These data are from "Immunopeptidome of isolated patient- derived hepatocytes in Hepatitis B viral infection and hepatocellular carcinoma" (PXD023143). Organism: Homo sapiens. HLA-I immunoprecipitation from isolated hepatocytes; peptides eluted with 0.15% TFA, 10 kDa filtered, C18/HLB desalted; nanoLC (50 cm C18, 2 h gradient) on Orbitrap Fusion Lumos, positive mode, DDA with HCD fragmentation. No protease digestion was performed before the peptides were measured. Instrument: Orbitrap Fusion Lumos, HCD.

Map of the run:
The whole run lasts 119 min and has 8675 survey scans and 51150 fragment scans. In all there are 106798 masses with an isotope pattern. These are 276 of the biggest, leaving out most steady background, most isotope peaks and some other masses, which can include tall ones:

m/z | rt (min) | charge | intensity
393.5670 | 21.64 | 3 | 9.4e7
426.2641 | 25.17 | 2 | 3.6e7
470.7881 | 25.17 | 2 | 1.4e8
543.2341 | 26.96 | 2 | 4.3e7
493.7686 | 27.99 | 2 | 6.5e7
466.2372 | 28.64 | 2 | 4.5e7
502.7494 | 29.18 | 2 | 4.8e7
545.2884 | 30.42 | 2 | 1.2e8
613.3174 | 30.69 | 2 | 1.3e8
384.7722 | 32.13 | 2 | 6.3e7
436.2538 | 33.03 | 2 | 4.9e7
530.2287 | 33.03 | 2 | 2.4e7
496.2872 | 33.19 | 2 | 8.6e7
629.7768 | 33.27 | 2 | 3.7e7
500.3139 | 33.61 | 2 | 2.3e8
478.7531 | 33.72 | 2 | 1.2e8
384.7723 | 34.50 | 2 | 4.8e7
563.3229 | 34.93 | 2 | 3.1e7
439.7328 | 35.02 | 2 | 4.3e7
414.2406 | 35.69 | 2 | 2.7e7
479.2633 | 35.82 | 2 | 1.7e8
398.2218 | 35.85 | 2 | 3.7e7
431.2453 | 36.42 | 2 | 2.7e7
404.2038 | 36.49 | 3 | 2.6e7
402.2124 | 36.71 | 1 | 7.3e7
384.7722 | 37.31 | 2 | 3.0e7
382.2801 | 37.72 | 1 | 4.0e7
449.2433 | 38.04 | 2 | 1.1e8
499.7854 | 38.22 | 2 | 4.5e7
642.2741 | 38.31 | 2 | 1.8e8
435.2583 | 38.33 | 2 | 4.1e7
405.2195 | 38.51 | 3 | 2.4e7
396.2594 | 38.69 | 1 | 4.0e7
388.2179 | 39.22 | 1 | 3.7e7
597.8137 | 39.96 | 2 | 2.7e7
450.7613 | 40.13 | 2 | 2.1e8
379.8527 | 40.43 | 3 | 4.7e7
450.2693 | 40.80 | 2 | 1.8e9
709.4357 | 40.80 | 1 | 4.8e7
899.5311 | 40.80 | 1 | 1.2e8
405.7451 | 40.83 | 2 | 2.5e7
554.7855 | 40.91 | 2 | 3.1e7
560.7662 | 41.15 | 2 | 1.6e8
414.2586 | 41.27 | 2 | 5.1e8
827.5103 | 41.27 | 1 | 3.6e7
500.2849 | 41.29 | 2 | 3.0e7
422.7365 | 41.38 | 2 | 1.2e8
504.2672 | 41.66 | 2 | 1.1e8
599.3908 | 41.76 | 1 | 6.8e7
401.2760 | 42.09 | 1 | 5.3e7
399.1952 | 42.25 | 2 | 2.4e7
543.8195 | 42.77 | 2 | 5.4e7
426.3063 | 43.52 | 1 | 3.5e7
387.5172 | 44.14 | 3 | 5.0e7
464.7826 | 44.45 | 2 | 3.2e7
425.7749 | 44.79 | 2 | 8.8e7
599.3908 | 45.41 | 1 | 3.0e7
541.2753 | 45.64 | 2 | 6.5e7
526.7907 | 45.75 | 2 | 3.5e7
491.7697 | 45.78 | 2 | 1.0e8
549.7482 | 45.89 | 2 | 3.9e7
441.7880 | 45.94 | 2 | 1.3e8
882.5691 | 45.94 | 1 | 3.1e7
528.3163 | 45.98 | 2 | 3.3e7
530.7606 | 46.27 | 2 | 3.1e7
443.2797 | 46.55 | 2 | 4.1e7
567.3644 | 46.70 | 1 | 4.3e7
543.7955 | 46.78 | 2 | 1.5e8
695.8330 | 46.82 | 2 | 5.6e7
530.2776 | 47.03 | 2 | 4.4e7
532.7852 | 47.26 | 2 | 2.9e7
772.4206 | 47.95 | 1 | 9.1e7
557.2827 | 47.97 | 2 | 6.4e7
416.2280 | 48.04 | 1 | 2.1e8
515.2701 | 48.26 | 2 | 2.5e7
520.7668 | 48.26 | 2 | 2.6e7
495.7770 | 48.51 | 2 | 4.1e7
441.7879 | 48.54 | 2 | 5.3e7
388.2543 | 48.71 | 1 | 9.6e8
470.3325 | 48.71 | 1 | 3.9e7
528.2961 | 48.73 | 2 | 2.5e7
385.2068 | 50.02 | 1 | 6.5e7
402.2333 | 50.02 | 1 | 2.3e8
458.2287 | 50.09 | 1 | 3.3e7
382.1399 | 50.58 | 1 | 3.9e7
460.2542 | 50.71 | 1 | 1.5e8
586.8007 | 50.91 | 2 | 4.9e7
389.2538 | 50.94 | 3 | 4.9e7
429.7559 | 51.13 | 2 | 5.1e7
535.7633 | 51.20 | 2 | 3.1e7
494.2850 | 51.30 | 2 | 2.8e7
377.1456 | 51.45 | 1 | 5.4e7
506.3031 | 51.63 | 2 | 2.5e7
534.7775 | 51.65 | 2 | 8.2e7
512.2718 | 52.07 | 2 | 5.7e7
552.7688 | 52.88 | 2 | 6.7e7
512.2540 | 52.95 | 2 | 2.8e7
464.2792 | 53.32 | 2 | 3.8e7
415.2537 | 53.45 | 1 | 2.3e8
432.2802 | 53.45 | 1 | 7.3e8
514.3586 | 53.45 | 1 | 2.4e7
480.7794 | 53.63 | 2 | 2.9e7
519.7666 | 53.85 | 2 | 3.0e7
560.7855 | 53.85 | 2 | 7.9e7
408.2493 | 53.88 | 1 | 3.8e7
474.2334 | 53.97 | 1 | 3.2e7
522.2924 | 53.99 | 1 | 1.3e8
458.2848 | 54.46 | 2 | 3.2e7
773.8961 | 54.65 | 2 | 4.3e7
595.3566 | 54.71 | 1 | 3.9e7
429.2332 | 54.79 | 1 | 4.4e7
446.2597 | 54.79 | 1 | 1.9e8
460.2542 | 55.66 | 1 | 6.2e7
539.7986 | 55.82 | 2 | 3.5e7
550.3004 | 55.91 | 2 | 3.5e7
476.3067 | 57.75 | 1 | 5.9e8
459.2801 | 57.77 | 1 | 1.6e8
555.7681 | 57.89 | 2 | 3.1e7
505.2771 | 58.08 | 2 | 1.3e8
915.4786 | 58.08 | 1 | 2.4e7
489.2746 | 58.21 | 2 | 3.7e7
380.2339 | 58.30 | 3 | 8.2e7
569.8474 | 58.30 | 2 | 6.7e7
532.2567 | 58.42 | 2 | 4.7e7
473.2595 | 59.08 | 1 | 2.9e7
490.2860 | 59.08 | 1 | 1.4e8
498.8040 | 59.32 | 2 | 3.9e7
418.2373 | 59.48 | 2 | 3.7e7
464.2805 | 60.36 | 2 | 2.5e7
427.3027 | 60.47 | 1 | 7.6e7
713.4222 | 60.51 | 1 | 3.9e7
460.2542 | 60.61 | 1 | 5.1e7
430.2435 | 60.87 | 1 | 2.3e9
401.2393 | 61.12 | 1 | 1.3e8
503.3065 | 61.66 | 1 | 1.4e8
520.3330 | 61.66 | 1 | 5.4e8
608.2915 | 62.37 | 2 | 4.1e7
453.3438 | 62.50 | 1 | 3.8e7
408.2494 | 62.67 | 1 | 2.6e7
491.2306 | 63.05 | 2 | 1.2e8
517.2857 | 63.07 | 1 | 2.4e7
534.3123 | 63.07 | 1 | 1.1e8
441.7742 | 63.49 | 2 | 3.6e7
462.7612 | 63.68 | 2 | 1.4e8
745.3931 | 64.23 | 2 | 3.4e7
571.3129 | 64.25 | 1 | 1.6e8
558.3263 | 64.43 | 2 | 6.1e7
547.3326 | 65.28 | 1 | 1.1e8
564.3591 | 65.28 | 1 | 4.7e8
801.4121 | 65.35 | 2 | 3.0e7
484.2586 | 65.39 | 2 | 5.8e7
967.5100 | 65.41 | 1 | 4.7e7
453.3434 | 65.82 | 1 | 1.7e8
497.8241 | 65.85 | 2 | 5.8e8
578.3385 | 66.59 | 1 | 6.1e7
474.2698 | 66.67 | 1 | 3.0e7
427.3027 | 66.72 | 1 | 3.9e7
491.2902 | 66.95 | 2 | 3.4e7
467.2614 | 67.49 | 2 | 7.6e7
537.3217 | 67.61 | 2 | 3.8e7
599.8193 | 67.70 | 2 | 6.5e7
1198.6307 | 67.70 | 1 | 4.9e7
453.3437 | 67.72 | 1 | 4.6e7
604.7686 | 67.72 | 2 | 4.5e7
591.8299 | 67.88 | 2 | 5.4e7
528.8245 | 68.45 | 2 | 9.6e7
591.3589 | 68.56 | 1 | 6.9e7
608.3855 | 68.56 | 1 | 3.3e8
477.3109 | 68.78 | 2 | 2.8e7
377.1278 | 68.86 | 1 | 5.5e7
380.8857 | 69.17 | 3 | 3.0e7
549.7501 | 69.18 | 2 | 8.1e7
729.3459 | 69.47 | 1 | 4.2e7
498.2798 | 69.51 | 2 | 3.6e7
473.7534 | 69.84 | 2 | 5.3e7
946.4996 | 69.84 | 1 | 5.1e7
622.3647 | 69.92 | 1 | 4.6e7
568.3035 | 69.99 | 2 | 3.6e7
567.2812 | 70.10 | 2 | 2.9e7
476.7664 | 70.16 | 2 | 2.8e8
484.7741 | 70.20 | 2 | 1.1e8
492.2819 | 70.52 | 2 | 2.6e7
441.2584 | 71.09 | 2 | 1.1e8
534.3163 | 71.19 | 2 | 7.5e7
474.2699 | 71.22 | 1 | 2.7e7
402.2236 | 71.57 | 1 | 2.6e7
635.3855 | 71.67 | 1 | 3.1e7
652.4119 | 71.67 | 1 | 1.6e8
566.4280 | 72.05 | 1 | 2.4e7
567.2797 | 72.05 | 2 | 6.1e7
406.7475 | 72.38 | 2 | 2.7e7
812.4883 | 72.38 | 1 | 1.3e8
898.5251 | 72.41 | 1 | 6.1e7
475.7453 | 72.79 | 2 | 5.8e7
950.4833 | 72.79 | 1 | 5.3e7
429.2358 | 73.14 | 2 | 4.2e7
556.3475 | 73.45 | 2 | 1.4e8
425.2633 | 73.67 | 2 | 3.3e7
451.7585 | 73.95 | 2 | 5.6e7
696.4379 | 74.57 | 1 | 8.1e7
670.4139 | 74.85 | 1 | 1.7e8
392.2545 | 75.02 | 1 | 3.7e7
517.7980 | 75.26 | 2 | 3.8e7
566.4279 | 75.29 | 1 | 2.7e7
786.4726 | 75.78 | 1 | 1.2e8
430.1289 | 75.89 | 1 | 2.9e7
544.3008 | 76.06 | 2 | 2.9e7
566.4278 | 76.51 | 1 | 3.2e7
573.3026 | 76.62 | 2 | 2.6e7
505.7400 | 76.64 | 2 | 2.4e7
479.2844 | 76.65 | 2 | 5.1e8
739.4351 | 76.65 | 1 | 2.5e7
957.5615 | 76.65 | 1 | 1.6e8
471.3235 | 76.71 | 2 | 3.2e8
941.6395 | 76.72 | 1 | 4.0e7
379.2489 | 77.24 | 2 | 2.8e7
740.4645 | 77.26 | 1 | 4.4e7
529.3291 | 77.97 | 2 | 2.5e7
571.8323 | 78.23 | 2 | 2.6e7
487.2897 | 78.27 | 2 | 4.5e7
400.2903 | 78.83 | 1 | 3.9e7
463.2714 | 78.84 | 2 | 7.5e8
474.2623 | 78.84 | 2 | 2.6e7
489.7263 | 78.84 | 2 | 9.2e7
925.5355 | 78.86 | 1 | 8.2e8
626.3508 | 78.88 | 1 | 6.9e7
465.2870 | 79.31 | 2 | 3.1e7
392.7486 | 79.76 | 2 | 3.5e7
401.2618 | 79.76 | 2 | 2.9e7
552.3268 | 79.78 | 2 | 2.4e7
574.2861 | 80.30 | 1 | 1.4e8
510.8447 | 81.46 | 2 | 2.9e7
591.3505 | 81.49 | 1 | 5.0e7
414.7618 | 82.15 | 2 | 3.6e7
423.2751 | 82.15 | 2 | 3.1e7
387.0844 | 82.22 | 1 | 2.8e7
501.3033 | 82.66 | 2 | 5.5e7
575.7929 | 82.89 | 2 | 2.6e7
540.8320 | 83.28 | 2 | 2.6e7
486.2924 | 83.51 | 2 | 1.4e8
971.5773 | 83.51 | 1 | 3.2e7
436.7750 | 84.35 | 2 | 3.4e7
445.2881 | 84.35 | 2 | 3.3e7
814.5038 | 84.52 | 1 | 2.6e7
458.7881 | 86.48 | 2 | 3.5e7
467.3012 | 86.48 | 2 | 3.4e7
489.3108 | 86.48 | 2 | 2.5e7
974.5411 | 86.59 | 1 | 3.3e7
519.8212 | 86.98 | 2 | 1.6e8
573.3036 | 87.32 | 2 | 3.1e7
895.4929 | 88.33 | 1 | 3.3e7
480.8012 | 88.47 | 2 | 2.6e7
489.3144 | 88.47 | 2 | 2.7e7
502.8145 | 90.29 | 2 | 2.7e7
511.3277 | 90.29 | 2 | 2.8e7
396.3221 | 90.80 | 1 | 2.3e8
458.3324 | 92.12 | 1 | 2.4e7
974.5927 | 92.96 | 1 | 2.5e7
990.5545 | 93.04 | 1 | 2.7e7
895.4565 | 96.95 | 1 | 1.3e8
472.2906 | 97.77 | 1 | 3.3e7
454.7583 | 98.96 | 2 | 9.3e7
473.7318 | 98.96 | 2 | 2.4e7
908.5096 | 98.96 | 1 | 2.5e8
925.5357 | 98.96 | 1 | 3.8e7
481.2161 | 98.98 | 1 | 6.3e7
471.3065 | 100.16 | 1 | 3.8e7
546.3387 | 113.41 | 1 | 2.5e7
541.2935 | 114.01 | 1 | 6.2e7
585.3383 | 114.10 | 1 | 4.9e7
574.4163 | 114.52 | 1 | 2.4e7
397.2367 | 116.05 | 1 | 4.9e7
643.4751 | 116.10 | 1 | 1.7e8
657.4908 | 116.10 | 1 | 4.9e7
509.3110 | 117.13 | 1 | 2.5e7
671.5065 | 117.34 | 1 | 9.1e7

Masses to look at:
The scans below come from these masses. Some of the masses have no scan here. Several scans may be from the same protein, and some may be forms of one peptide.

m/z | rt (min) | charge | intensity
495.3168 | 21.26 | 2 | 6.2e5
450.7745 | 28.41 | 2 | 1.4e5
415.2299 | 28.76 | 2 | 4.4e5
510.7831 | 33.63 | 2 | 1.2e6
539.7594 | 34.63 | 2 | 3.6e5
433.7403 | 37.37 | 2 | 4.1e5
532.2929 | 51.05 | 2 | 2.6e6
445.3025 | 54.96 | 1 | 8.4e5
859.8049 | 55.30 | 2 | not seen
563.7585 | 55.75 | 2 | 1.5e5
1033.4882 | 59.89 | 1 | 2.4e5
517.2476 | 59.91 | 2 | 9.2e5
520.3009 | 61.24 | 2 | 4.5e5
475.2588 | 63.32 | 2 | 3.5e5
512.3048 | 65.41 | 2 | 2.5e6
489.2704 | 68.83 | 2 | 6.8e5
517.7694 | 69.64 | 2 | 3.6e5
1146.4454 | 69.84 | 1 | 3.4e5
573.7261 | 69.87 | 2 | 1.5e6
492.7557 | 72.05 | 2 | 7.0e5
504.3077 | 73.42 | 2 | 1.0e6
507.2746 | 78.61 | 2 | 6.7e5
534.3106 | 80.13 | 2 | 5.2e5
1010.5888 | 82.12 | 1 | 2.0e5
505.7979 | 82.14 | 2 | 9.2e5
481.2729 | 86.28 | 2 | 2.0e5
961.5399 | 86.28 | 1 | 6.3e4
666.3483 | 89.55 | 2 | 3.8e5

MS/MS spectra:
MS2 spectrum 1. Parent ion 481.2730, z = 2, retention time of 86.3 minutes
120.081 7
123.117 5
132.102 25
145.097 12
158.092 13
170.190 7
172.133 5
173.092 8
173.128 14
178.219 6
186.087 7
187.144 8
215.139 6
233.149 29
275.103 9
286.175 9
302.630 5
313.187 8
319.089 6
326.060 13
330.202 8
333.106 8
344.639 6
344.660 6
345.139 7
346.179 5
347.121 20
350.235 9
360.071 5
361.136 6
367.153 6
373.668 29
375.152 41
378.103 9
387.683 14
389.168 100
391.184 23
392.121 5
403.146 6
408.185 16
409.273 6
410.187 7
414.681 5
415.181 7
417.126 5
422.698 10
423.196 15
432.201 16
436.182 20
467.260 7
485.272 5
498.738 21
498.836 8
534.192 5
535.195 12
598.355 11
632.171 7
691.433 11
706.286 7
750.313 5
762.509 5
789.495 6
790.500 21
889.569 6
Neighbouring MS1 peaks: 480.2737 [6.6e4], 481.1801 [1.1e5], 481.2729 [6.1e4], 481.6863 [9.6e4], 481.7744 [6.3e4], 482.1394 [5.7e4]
Match: TALAQIMTI (high, 99%)
Marked peaks: 132.102 = y1; 145.097 = a2; 173.092 = b2; 215.139 = y2-H2O; 233.149 = y2; 286.175 = b3; 346.179 = y3-H2O; 467.260 = b5-H2O; 485.272 = b5; 598.355 = b6

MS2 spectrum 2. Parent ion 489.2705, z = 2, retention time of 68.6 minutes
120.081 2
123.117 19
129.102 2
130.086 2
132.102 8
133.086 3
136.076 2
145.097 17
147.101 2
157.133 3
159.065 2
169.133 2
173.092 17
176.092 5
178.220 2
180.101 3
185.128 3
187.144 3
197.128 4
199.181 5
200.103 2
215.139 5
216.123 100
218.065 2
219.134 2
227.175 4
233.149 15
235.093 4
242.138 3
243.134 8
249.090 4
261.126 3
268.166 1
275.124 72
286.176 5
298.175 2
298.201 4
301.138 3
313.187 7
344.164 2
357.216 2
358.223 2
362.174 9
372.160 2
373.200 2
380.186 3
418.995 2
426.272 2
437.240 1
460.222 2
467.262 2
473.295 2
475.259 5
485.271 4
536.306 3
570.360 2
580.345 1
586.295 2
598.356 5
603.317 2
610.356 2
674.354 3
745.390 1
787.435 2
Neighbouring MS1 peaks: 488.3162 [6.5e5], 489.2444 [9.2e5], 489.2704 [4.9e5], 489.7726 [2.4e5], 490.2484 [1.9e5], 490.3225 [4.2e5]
Against scan 1, this peptide measures about 16.00 Da heavier. Recurring here: scan 1's b2, b3, b5, b6, y1 and y2.
Match: TALAQIM(+15.99)TI (high, 99%)
Marked peaks: 132.102 = y1; 145.097 = a2; 173.092 = b2; 215.139 = y2-H2O; 233.149 = y2; 268.166 = b3-H2O; 286.176 = b3; 313.187 = int(LAQ); 357.216 = b4; 362.174 = y3-H2O; 380.186 = y3; 426.272 = int(LAQI); 460.222 = int(AQIM(+15.99)); 467.262 = b5-H2O; 475.259 = y4-H2O; 485.271 = b5; 570.360 = a6; 580.345 = b6-H2O; 598.356 = b6; 603.317 = y5-H2O; 674.354 = y6-H2O; 745.390 = b7; 787.435 = y7-H2O

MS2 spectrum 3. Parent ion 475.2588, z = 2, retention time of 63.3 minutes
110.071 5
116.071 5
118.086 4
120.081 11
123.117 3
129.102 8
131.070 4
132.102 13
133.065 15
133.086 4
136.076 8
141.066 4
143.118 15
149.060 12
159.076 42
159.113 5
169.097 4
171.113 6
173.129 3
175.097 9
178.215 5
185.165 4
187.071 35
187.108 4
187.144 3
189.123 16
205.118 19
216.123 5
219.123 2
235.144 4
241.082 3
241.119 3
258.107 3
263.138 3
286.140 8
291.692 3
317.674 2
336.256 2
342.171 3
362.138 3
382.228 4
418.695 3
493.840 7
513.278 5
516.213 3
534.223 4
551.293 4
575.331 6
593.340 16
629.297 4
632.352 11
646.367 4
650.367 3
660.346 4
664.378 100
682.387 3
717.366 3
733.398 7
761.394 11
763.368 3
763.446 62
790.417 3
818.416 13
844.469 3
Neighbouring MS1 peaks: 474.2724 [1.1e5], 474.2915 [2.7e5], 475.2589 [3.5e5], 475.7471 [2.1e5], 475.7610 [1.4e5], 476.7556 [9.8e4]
Match: DAVARFTGI (high, 99%)
Marked peaks: 120.081 = imm F; 132.102 = y1; 159.076 = a2; 171.113 = y2-H2O; 187.071 = b2; 189.123 = y2; 286.140 = b3; 382.228 = y7++; 513.278 = b5; 575.331 = y5-H2O; 593.340 = y5; 632.352 = a6; 646.367 = y6-H2O; 660.346 = b6; 664.378 = y6; 733.398 = a7; 761.394 = b7; 763.446 = y7; 790.417 = a8; 818.416 = b8

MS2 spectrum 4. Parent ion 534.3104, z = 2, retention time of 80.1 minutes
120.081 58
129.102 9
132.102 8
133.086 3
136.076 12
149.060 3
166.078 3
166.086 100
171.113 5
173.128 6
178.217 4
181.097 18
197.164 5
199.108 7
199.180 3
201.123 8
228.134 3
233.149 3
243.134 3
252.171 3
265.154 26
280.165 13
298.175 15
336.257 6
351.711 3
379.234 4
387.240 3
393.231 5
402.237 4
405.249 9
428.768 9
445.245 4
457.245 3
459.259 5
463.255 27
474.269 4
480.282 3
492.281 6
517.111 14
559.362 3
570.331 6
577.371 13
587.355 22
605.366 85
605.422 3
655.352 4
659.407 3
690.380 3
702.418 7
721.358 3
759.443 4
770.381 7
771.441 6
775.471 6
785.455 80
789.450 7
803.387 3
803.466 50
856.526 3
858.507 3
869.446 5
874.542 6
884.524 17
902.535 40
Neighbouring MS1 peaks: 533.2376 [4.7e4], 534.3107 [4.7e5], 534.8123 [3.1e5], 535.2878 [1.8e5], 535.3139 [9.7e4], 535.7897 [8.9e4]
Match: KYLSIPTVF (high, 99%)
Marked peaks: 120.081 = imm F; 136.076 = imm Y; 166.086 = y1; 171.113 = int(PT-CO); 173.128 = int(LS-CO); 181.097 = int(PT-H2O); 199.108 = int(PT); 201.123 = int(LS); 265.154 = y2; 280.165 = int(SIP-H2O); 298.175 = int(SIP); 351.711 = b6++; 387.240 = b3-H2O; 393.231 = b7-H2O++; 402.237 = b7++; 405.249 = b3; 445.245 = y4-H2O; 463.255 = y4; 474.269 = b4-H2O; 492.281 = b4; 577.371 = a5; 587.355 = b5-H2O; 605.366 = b5; 702.418 = b6; 775.471 = a7; 785.455 = b7-H2O; 803.466 = b7; 874.542 = a8; 884.524 = b8-H2O; 902.535 = b8

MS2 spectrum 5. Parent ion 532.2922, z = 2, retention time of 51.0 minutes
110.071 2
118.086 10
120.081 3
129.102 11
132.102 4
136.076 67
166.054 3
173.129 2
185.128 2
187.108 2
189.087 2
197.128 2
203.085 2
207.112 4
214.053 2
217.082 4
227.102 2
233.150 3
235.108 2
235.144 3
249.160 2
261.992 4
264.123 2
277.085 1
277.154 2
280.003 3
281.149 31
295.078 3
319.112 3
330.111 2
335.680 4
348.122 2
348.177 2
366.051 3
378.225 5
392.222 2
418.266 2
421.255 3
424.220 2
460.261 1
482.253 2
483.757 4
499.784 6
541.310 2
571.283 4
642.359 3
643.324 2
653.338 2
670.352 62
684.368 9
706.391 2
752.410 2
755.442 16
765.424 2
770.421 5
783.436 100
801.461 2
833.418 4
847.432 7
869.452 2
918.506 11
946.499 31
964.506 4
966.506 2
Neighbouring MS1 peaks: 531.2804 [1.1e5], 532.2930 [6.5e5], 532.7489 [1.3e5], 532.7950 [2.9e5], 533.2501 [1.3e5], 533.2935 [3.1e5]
Match: VPRTSEIYV (high, 99%)
Marked peaks: 118.086 = y1; 136.076 = imm Y; 189.087 = int(TS); 197.128 = b2; 217.082 = int(SE); 249.160 = int(IY-CO); 277.154 = int(IY); 281.149 = y2; 335.680 = b6++; 392.222 = b7++; 541.310 = b5; 571.283 = int(PRTSE); 642.359 = a6; 670.352 = b6; 684.368 = int(PRTSEI); 755.442 = a7; 765.424 = b7-H2O; 783.436 = b7; 918.506 = a8; 946.499 = b8; 964.506 = y8

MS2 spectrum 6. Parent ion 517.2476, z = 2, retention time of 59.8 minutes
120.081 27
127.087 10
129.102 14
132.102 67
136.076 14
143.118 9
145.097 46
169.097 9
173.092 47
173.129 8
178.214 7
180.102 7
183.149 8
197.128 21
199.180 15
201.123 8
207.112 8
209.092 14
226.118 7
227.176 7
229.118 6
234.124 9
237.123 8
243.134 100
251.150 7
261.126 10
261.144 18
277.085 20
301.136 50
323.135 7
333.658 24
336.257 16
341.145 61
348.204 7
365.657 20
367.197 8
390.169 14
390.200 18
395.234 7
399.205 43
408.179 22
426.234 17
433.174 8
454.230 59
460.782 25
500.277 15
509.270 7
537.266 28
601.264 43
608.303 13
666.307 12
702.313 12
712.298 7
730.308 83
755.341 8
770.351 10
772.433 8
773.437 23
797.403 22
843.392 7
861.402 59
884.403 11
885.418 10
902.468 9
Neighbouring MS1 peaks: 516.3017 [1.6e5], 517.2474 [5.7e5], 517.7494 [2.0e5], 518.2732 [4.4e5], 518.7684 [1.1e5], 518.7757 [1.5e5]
Match: ATPAGDIM(+15.99)EL (fairly high, 90%)
Marked peaks: 132.102 = y1; 145.097 = a2; 173.092 = b2; 226.118 = int(PAG); 243.134 = y2-H2O; 261.144 = y2; 341.145 = int(PAGD); 390.169 = y3-H2O; 408.179 = y3; 433.174 = int(GDIM(+15.99)); 454.230 = int(PAGDI); 601.264 = int(PAGDIM(+15.99)); 608.303 = b7-H2O; 755.341 = b8-H2O; 797.403 = y8-CH4SO; 843.392 = y8-H2O; 861.402 = y8

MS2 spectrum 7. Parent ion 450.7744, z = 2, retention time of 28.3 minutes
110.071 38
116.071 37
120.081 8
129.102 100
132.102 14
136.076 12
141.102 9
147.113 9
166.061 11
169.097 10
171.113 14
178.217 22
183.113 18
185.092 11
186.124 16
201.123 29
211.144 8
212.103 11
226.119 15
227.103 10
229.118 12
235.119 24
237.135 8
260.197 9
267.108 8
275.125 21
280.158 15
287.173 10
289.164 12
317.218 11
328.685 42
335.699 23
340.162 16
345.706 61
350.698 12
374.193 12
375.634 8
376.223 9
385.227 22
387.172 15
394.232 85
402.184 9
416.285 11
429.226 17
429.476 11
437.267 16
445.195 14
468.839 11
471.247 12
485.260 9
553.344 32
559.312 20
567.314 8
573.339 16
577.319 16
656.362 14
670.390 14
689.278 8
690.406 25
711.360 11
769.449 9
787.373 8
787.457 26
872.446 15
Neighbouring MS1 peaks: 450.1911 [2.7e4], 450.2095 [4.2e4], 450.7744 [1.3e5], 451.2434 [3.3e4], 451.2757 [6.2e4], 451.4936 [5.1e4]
Match: LPHHVGKI (high, 99%)
Marked peaks: 110.071 = imm H; 132.102 = y1; 211.144 = b2; 260.197 = y2; 317.218 = y3; 345.706 = y6++; 374.193 = int(HHV); 376.223 = b7-H2O++; 385.227 = b7++; 394.232 = y7++; 416.285 = y4; 471.247 = int(PHHV); 485.260 = b4; 553.344 = y5; 656.362 = int(PHHVGK); 690.406 = y6; 769.449 = b7; 787.457 = y7

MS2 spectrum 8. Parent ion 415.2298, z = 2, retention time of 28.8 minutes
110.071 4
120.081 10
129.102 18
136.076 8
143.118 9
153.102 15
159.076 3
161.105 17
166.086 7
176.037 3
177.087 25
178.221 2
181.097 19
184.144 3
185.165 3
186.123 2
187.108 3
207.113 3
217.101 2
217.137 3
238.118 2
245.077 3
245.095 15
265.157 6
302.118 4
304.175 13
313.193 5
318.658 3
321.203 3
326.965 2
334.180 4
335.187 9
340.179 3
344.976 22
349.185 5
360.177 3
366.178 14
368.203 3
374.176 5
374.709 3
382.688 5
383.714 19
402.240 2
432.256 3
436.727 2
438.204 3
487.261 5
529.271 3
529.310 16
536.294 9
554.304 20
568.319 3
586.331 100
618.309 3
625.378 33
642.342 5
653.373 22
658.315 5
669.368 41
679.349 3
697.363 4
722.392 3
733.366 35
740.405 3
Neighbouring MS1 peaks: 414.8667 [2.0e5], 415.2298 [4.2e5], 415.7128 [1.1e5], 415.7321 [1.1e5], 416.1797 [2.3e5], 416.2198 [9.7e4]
Match: AARAPSVSA (medium, 65%); another sequence or form (very low, 35%)
Marked peaks: 159.076 = y2-H2O; 177.087 = y2; 335.187 = y7-H2O++; 536.294 = b6-H2O; 554.304 = b6; 625.378 = a7; 653.373 = b7; 669.368 = y7-H2O; 722.392 = b8-H2O; 740.405 = b8

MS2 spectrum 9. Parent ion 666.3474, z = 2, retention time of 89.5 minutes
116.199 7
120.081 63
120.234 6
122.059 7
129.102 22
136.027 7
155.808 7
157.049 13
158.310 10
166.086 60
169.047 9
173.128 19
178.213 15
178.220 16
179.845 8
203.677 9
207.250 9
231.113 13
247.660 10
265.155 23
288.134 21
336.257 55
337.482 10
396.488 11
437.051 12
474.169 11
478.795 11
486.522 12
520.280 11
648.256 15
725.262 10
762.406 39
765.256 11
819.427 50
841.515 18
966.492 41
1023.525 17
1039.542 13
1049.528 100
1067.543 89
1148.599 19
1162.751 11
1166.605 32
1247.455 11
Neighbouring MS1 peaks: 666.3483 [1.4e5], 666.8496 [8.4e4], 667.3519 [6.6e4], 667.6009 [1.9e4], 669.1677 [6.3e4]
Match: KYLDELGFTVF (high, 99%)
Marked peaks: 120.081 = imm F; 166.086 = y1; 265.155 = y2; 520.280 = b4; 762.406 = b6; 819.427 = b7; 966.492 = b8; 1039.542 = a9; 1049.528 = b9-H2O; 1067.543 = b9; 1148.599 = b10-H2O; 1166.605 = b10

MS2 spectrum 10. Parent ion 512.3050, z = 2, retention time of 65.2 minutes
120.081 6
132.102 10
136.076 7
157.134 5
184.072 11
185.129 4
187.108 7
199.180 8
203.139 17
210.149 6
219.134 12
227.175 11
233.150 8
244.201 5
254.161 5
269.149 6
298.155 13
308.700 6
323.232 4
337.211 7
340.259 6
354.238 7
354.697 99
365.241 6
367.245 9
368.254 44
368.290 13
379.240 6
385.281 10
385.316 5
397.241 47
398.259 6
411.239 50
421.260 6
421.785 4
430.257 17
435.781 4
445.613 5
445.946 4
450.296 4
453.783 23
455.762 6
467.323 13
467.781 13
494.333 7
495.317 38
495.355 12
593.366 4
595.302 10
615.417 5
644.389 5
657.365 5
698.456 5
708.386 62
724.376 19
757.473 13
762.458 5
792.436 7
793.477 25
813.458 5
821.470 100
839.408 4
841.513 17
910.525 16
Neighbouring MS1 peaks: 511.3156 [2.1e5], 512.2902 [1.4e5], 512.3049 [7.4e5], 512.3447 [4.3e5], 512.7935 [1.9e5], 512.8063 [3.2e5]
Match: LPRPPM(+15.99)LLA (fairly high, 90%); PRPPM(+15.99)LLAL (very low, 10%)
Marked peaks for the leading candidate: 185.129 = y2-H2O; 199.180 = int(LL-CO); 203.139 = y2; 227.175 = int(LL); 254.161 = int(PR); 354.697 = b6++; 367.245 = b3; 411.239 = b7++; 455.762 = y8++; 467.781 = b8++; 593.366 = y6-CH4SO; 595.302 = int(PRPPM(+15.99)); 644.389 = b6-CH4SO; 657.365 = y6; 708.386 = b6; 757.473 = b7-CH4SO; 793.477 = a7; 813.458 = y7; 821.470 = b7; 910.525 = y8

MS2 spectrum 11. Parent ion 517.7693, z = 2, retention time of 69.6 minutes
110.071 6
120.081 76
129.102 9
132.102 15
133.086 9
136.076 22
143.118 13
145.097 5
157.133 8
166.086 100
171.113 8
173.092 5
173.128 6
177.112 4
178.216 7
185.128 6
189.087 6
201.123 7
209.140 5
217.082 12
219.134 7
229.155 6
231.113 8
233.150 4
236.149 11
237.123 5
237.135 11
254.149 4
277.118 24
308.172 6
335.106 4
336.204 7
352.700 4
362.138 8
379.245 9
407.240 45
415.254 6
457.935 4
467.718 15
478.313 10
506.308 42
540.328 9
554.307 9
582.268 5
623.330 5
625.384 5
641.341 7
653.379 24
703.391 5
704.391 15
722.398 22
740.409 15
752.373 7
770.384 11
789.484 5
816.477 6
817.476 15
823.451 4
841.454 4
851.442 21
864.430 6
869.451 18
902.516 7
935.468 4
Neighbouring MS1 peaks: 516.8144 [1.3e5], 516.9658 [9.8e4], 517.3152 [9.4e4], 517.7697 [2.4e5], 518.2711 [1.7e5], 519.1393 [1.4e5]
Match: VAVHVFSEF (high, 98%)
Marked peaks: 110.071 = imm H; 120.081 = imm F; 143.118 = a2; 166.086 = y1; 171.113 = b2; 189.087 = int(SE-CO); 209.140 = int(VH-CO); 217.082 = int(SE); 237.135 = int(VH); 277.118 = y2-H2O; 308.172 = int(AVH); 336.204 = int(VHV); 379.245 = a4; 407.240 = b4; 478.313 = a5; 506.308 = b5; 625.384 = a6; 653.379 = b6; 722.398 = b7-H2O; 740.409 = b7; 841.454 = a8; 851.442 = b8-H2O; 864.430 = y7; 869.451 = b8; 935.468 = y8

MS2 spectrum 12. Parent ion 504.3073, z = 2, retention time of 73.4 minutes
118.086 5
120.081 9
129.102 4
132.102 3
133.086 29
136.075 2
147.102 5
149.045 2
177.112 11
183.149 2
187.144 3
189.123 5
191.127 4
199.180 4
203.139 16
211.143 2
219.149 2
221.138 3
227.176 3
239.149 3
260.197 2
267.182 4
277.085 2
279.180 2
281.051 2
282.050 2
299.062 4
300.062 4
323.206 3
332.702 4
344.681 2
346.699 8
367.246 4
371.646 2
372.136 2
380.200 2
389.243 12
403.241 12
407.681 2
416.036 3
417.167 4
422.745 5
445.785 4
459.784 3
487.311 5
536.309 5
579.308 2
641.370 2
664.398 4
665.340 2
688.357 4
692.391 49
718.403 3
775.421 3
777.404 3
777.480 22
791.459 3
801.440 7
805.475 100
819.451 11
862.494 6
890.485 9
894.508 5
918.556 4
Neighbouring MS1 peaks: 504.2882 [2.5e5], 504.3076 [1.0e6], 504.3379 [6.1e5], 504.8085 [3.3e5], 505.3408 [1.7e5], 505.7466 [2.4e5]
Relative to scan 10, this peptide measures about 16.00 Da lighter. The peaks in common include scan 10's b3 and y2. Shifted by that mass, divided by the ion's charge: scan 10's b6 to 692.391, b6++ to 346.699, b7 to 805.475, b7++ to 403.241, b8++ to 459.784.
Match: LPRPPMLLA (high, 99%)
Marked peaks: 183.149 = a2; 199.180 = int(LL-CO); 203.139 = y2; 211.143 = b2; 227.176 = int(LL); 346.699 = b6++; 367.246 = b3; 403.241 = b7++; 459.784 = b8++; 579.308 = int(PRPPM); 641.370 = y6; 664.398 = a6; 692.391 = b6; 777.480 = a7; 805.475 = b7; 918.556 = b8

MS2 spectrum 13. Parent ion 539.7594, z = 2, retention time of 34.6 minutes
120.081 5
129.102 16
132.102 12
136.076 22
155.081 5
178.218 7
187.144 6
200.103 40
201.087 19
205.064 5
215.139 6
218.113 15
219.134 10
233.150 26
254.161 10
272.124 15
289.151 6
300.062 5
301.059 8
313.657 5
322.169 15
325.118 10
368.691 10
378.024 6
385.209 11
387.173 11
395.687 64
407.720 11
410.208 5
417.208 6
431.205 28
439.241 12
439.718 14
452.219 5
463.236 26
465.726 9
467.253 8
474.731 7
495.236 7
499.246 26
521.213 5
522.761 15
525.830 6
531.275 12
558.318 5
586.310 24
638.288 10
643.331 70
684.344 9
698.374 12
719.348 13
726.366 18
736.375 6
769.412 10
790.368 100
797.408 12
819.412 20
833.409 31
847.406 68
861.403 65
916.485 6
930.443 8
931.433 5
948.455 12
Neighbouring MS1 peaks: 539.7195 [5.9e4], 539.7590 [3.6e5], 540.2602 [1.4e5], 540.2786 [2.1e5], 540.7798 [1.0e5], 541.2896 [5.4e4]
Match: RPNAFGM(+15.99)AQA (high, 98%)
Marked peaks: 120.081 = imm F; 200.103 = y2-H2O; 201.087 = y2-NH3; 205.064 = int(GM(+15.99)); 218.113 = y2; 254.161 = b2; 272.124 = y3-NH3; 289.151 = y3; 313.657 = b6-NH3++; 322.169 = b6++; 387.173 = b7-NH3++; 395.687 = b7++; 431.205 = b8++; 439.241 = b4; 495.236 = b9++; 558.318 = a5; 586.310 = b5; 643.331 = b6; 726.366 = b7-CH4SO; 790.368 = b7; 797.408 = b8-CH4SO; 833.409 = a8; 861.403 = b8

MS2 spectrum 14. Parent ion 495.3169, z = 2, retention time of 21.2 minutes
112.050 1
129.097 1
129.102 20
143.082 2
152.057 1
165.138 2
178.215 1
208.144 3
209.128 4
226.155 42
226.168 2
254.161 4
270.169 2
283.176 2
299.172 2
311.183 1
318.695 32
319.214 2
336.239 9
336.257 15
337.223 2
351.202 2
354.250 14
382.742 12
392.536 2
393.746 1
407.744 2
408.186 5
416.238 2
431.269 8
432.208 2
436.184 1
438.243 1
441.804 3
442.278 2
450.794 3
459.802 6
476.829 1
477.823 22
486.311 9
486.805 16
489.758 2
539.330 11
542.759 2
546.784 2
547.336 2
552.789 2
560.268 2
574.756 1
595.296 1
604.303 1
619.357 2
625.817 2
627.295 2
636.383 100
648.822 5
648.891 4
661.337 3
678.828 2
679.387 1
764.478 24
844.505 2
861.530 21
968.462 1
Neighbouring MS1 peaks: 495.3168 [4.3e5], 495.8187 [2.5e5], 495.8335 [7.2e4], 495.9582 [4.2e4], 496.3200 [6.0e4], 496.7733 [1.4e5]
Match: KPKPPPVRA (high, 99%)
Marked peaks: 208.144 = b2-H2O; 209.128 = b2-NH3; 226.155 = b2; 270.169 = y5++; 318.695 = y6++; 336.239 = b3-H2O; 337.223 = b3-NH3; 354.250 = b3; 382.742 = y7++; 431.269 = y8++; 442.278 = y4; 450.794 = b8++; 486.311 = precursor-H2O++; 486.805 = precursor-NH3++; 539.330 = y5; 547.336 = int(PPPVR); 619.357 = y6-NH3; 636.383 = y6; 764.478 = y7; 844.505 = y8-NH3; 861.530 = y8

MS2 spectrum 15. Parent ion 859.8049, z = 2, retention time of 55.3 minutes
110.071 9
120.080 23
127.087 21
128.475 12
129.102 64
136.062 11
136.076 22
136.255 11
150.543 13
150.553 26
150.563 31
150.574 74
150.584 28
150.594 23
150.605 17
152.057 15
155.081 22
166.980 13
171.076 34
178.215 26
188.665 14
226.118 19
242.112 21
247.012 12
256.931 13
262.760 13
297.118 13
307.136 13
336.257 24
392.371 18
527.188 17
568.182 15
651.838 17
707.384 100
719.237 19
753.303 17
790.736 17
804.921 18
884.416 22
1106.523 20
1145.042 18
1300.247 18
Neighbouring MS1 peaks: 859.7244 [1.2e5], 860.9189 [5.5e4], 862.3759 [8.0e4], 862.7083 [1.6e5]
Match: no reliable match

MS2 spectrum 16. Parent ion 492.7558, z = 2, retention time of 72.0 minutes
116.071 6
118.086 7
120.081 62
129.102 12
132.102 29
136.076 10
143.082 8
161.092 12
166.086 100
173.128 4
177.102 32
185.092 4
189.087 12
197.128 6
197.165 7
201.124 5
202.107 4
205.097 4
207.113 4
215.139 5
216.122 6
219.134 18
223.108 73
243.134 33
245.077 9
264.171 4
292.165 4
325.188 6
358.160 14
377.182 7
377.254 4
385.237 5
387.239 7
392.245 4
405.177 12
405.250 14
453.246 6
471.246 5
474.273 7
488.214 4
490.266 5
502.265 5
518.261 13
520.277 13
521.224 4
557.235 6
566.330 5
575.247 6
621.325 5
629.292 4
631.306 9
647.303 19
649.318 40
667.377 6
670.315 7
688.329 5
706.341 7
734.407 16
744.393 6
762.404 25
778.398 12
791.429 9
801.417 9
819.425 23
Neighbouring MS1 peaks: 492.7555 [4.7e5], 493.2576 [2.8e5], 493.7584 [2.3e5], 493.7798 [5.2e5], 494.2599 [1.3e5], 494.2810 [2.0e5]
Compared with scan 9, this peptide measures about 347.18 Da lighter. Recurring here: that scan's b4, b6, b7 and y1.
Match: KYLDELGF (high, 99%)
Marked peaks: 120.081 = imm F; 136.076 = imm Y; 166.086 = y1; 205.097 = y2-H2O; 215.139 = int(EL-CO); 223.108 = y2; 243.134 = int(EL); 245.077 = int(DE); 264.171 = a2; 292.165 = b2; 358.160 = int(LDE); 377.254 = a3; 387.239 = b3-H2O; 405.250 = b3; 471.246 = int(LDEL); 502.265 = b4-H2O; 520.277 = b4; 521.224 = int(YLDE); 621.325 = a5; 631.306 = b5-H2O; 649.318 = b5; 734.407 = a6; 744.393 = b6-H2O; 762.404 = b6; 791.429 = a7; 801.417 = b7-H2O; 819.425 = b7

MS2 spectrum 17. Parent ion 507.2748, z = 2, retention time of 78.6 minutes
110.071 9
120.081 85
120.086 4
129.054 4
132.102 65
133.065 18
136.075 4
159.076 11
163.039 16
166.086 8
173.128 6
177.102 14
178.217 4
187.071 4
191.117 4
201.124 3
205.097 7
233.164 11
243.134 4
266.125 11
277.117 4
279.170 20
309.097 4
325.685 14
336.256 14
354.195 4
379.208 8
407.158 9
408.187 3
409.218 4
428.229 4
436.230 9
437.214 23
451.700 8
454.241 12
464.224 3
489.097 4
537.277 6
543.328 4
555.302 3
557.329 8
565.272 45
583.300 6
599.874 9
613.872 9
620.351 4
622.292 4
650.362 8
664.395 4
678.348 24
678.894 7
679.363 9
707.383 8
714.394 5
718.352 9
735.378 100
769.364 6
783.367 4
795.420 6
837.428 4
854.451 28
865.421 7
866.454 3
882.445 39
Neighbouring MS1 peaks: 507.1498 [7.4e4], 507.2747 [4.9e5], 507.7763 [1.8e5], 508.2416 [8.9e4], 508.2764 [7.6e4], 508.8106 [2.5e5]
Match: DAIHQLGFI (high, 99%)
Marked peaks: 110.071 = imm H; 120.081 = imm F; 132.102 = y1; 159.076 = a2; 177.102 = int(GF-CO); 187.071 = b2; 205.097 = int(GF); 266.125 = int(HQ); 279.170 = y2; 379.208 = int(IHQ); 409.218 = a4; 436.230 = int(HQLG); 437.214 = b4; 537.277 = a5; 565.272 = b5; 707.383 = a7; 714.394 = y6; 718.352 = b7-NH3; 735.378 = b7; 854.451 = a8; 865.421 = b8-NH3; 882.445 = b8

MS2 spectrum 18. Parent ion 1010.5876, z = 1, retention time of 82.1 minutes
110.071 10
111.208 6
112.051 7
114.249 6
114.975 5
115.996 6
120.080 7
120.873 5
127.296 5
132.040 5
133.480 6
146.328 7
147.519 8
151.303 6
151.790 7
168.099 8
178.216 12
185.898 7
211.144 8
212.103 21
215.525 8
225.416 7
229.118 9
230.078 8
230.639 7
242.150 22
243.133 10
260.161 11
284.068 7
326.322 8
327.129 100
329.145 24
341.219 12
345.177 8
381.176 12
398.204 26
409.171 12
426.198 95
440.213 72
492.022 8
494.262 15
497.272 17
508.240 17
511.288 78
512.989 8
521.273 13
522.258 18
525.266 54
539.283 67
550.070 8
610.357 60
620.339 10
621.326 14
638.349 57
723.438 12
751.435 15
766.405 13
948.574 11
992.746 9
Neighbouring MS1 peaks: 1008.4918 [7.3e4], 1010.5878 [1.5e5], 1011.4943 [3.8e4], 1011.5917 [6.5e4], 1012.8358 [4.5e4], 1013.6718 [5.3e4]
Match: LPNDVVLQI (fairly high, 95%)
Marked peaks: 211.144 = b2; 242.150 = y2-H2O; 260.161 = y2; 327.129 = int(PND); 329.145 = int(NDV); 341.219 = int(VLQ); 426.198 = int(PNDV); 440.213 = b4; 511.288 = a5; 521.273 = b5-H2O; 522.258 = b5-NH3; 525.266 = int(PNDVV); 539.283 = b5; 610.357 = a6; 620.339 = b6-H2O; 621.326 = b6-NH3; 638.349 = b6; 723.438 = a7; 751.435 = b7

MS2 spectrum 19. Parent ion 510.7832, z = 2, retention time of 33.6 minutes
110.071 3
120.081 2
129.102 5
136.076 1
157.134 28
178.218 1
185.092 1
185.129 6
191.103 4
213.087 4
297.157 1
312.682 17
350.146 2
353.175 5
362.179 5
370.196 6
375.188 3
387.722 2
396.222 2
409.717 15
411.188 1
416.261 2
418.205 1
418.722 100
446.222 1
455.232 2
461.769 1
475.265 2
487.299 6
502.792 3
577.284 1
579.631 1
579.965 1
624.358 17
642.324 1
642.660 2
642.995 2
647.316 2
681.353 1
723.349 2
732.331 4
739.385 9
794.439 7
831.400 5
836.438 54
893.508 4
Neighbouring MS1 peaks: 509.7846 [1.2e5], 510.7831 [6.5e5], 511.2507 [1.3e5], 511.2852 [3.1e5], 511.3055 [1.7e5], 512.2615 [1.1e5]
Match: AIPDHARQL (high, 99%)
Marked peaks: 110.071 = imm H; 157.134 = a2; 185.092 = int(PD-CO); 185.129 = b2; 213.087 = int(PD); 312.682 = y5++; 350.146 = int(PDH); 370.196 = y6++; 409.717 = y7-H2O++; 416.261 = y3; 418.722 = y7++; 475.265 = y8++; 487.299 = y4; 577.284 = int(PDHAR); 624.358 = y5; 739.385 = y6; 836.438 = y7

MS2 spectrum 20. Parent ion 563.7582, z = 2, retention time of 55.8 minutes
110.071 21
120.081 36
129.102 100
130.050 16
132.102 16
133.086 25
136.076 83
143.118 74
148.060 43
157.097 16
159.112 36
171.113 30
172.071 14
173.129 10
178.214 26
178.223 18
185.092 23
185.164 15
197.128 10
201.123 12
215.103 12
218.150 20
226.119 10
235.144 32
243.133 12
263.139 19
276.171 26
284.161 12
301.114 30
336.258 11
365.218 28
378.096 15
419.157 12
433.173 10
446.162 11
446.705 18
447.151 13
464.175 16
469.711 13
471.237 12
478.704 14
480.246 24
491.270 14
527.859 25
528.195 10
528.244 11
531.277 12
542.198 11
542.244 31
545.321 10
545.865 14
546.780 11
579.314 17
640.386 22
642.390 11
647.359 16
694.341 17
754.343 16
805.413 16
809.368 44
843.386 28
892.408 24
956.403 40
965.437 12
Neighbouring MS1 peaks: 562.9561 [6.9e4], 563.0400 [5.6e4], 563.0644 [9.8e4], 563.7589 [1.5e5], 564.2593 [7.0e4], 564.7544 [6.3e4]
Match: GLM(+15.99)DDVDFKA (high, 99%)
Marked peaks: 120.081 = imm F; 143.118 = a2; 171.113 = b2; 201.123 = y2-NH3; 218.150 = y2; 365.218 = y3; 378.096 = int(M(+15.99)DD); 433.173 = b4; 446.705 = y8-CH4SO++; 478.704 = y8++; 480.246 = y4; 579.314 = y5; 694.341 = y6; 809.368 = y7; 892.408 = y8-CH4SO; 956.403 = y8

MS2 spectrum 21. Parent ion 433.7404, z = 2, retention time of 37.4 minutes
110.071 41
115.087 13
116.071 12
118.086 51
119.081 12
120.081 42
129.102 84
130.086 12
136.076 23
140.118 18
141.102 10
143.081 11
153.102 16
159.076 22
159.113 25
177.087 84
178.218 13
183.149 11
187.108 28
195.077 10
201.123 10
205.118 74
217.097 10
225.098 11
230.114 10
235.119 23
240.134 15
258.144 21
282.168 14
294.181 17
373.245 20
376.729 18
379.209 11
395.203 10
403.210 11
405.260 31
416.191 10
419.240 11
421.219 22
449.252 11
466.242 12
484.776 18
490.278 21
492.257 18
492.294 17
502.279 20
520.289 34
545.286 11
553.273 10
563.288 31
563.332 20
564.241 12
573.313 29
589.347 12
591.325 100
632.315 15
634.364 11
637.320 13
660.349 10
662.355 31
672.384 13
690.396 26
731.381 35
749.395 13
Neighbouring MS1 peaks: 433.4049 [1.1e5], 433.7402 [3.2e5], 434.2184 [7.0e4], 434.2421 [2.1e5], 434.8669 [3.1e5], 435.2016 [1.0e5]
Match: VPHSVAASV (high, 99%)
Marked peaks: 110.071 = imm H; 118.086 = y1; 187.108 = y2-H2O; 205.118 = y2; 230.114 = int(AAS); 258.144 = y3-H2O; 395.203 = int(HSVA); 403.210 = b4-H2O; 421.219 = b4; 492.257 = int(PHSVA); 492.294 = a5; 502.279 = b5-H2O; 520.289 = b5; 563.332 = a6; 573.313 = b6-H2O; 591.325 = b6; 731.381 = b8-H2O; 749.395 = b8

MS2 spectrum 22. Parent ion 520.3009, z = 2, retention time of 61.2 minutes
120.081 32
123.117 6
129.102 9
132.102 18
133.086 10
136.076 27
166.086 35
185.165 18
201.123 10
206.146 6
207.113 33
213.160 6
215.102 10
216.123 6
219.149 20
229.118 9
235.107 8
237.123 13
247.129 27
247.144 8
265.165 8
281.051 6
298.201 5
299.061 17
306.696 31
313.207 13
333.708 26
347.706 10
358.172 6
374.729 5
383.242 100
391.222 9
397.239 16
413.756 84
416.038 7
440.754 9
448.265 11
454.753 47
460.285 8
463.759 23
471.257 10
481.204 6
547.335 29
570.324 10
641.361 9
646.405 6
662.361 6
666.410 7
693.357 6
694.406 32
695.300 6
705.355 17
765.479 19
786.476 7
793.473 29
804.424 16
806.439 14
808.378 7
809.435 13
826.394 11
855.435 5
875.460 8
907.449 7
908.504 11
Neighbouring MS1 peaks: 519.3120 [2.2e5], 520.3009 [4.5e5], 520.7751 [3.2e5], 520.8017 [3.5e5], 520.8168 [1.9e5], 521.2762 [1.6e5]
Match: RYKVFVDL (high, 98%)
Marked peaks: 120.081 = imm F; 132.102 = y1; 136.076 = imm Y; 229.118 = y2-H2O; 247.129 = y2; 265.165 = b4-H2O++; 347.706 = b5++; 397.239 = b6++; 448.265 = b3; 454.753 = b7++; 547.335 = b4; 666.410 = a5; 694.406 = b5; 765.479 = a6; 793.473 = b6; 908.504 = b7
Probable second peptide in the scan: AYNDKIVAF, 2+, precursor 520.77. Ions: 166.086 = y1; 235.107 = b2; 237.123 = y2; 705.355 = b6; 804.424 = b7; 806.439 = y7; 875.460 = b8

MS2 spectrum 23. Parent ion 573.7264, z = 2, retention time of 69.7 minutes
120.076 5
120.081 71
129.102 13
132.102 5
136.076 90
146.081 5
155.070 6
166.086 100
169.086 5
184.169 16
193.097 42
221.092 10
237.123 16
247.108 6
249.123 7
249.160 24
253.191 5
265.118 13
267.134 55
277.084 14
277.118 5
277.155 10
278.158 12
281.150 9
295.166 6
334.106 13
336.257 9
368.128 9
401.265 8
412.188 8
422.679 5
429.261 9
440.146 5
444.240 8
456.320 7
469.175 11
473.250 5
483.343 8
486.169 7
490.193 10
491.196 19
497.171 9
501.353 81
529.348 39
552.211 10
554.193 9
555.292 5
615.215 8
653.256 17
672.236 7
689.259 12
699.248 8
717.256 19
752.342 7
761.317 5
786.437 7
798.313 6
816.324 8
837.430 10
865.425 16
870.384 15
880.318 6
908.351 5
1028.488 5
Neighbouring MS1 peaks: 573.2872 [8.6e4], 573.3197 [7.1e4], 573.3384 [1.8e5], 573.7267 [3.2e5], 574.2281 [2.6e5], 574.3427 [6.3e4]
Match: GYM(+15.99)EGYYTF (high, 99%)
Marked peaks: 120.081 = imm F; 136.076 = imm Y; 166.086 = y1; 193.097 = a2; 221.092 = b2; 237.123 = int(YT-CO); 247.108 = int(YT-H2O); 249.123 = y2-H2O; 265.118 = int(YT); 267.134 = y2; 277.084 = int(M(+15.99)E); 334.106 = int(M(+15.99)EG); 368.128 = b3; 412.188 = y3-H2O; 440.146 = int(YM(+15.99)E); 469.175 = a4; 490.193 = b5-CH4SO; 497.171 = b4; 554.193 = b5; 653.256 = b6-CH4SO; 689.259 = a6; 699.248 = b6-H2O; 717.256 = b6; 761.317 = y6-H2O; 816.324 = b7-CH4SO; 880.318 = b7; 908.351 = y7-H2O

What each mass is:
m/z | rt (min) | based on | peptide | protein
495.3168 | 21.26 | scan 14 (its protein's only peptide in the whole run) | KPKPPPVRA | CAPN7 (rests on one peptide)
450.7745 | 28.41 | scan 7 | LPHHVGKI | CDH5
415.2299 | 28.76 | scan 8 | AARAPSVSA (uncertain) | HEXB, if the peptide is right
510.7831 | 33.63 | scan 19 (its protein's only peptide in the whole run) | AIPDHARQL | ECI1 (rests on one peptide)
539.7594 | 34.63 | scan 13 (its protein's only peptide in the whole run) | RPNAFGM(+15.99)AQA | PHF8 (rests on one peptide)
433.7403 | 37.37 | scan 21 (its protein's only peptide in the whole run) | VPHSVAASV | ZNF592 (rests on one peptide)
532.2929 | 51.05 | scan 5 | VPRTSEIYV | DDX24
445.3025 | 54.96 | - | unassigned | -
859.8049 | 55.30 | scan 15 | unassigned | -
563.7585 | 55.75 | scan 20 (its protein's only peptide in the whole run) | GLM(+15.99)DDVDFKA | HYOU1 (rests on one peptide)
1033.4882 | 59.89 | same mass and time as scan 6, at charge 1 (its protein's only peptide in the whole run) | ATPAGDIM(+15.99)EL | HCFC1R1 (rests on one peptide)
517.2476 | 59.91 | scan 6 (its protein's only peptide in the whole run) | ATPAGDIM(+15.99)EL | HCFC1R1 (rests on one peptide)
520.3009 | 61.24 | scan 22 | RYKVFVDL | TDO2
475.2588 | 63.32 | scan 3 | DAVARFTGI | DDX24
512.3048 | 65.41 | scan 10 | LPRPPM(+15.99)LLA | HEXB
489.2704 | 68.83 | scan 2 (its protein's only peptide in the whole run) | TALAQIM(+15.99)TI | CDC7 (rests on one peptide)
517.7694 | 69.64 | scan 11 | VAVHVFSEF | TMC6
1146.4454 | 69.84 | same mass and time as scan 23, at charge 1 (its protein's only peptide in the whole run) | GYM(+15.99)EGYYTF | FBXO3 (rests on one peptide)
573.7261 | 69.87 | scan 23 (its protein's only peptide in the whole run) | GYM(+15.99)EGYYTF | FBXO3 (rests on one peptide)
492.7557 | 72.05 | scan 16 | KYLDELGF | HSD17B2
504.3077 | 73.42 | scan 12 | LPRPPMLLA | HEXB
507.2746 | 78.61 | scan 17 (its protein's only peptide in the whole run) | DAIHQLGFI | STK38L (rests on one peptide)
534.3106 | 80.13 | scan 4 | KYLSIPTVF | UGT1A3
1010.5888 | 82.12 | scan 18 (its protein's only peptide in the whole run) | LPNDVVLQI | REPS1 (rests on one peptide)
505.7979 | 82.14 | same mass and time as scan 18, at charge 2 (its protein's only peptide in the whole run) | LPNDVVLQI | REPS1 (rests on one peptide)
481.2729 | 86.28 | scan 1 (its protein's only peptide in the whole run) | TALAQIMTI | CDC7 (rests on one peptide)
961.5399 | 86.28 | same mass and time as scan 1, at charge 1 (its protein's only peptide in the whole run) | TALAQIMTI | CDC7 (rests on one peptide)
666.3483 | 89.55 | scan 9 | KYLDELGFTVF | HSD17B2

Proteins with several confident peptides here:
- Scans 3 and 5: 2 peptides of ATP-dependent RNA helicase DDX24 (DDX24, Q9GZR7). These scans cover residues 408-416 and 664-672 of its 859 residues.
- Scans 9 and 16: 2 peptides of 17-beta-hydroxysteroid dehydrogenase type 2 (HSD17B2, P37059). These scans cover residues 100-110 of its 387 residues.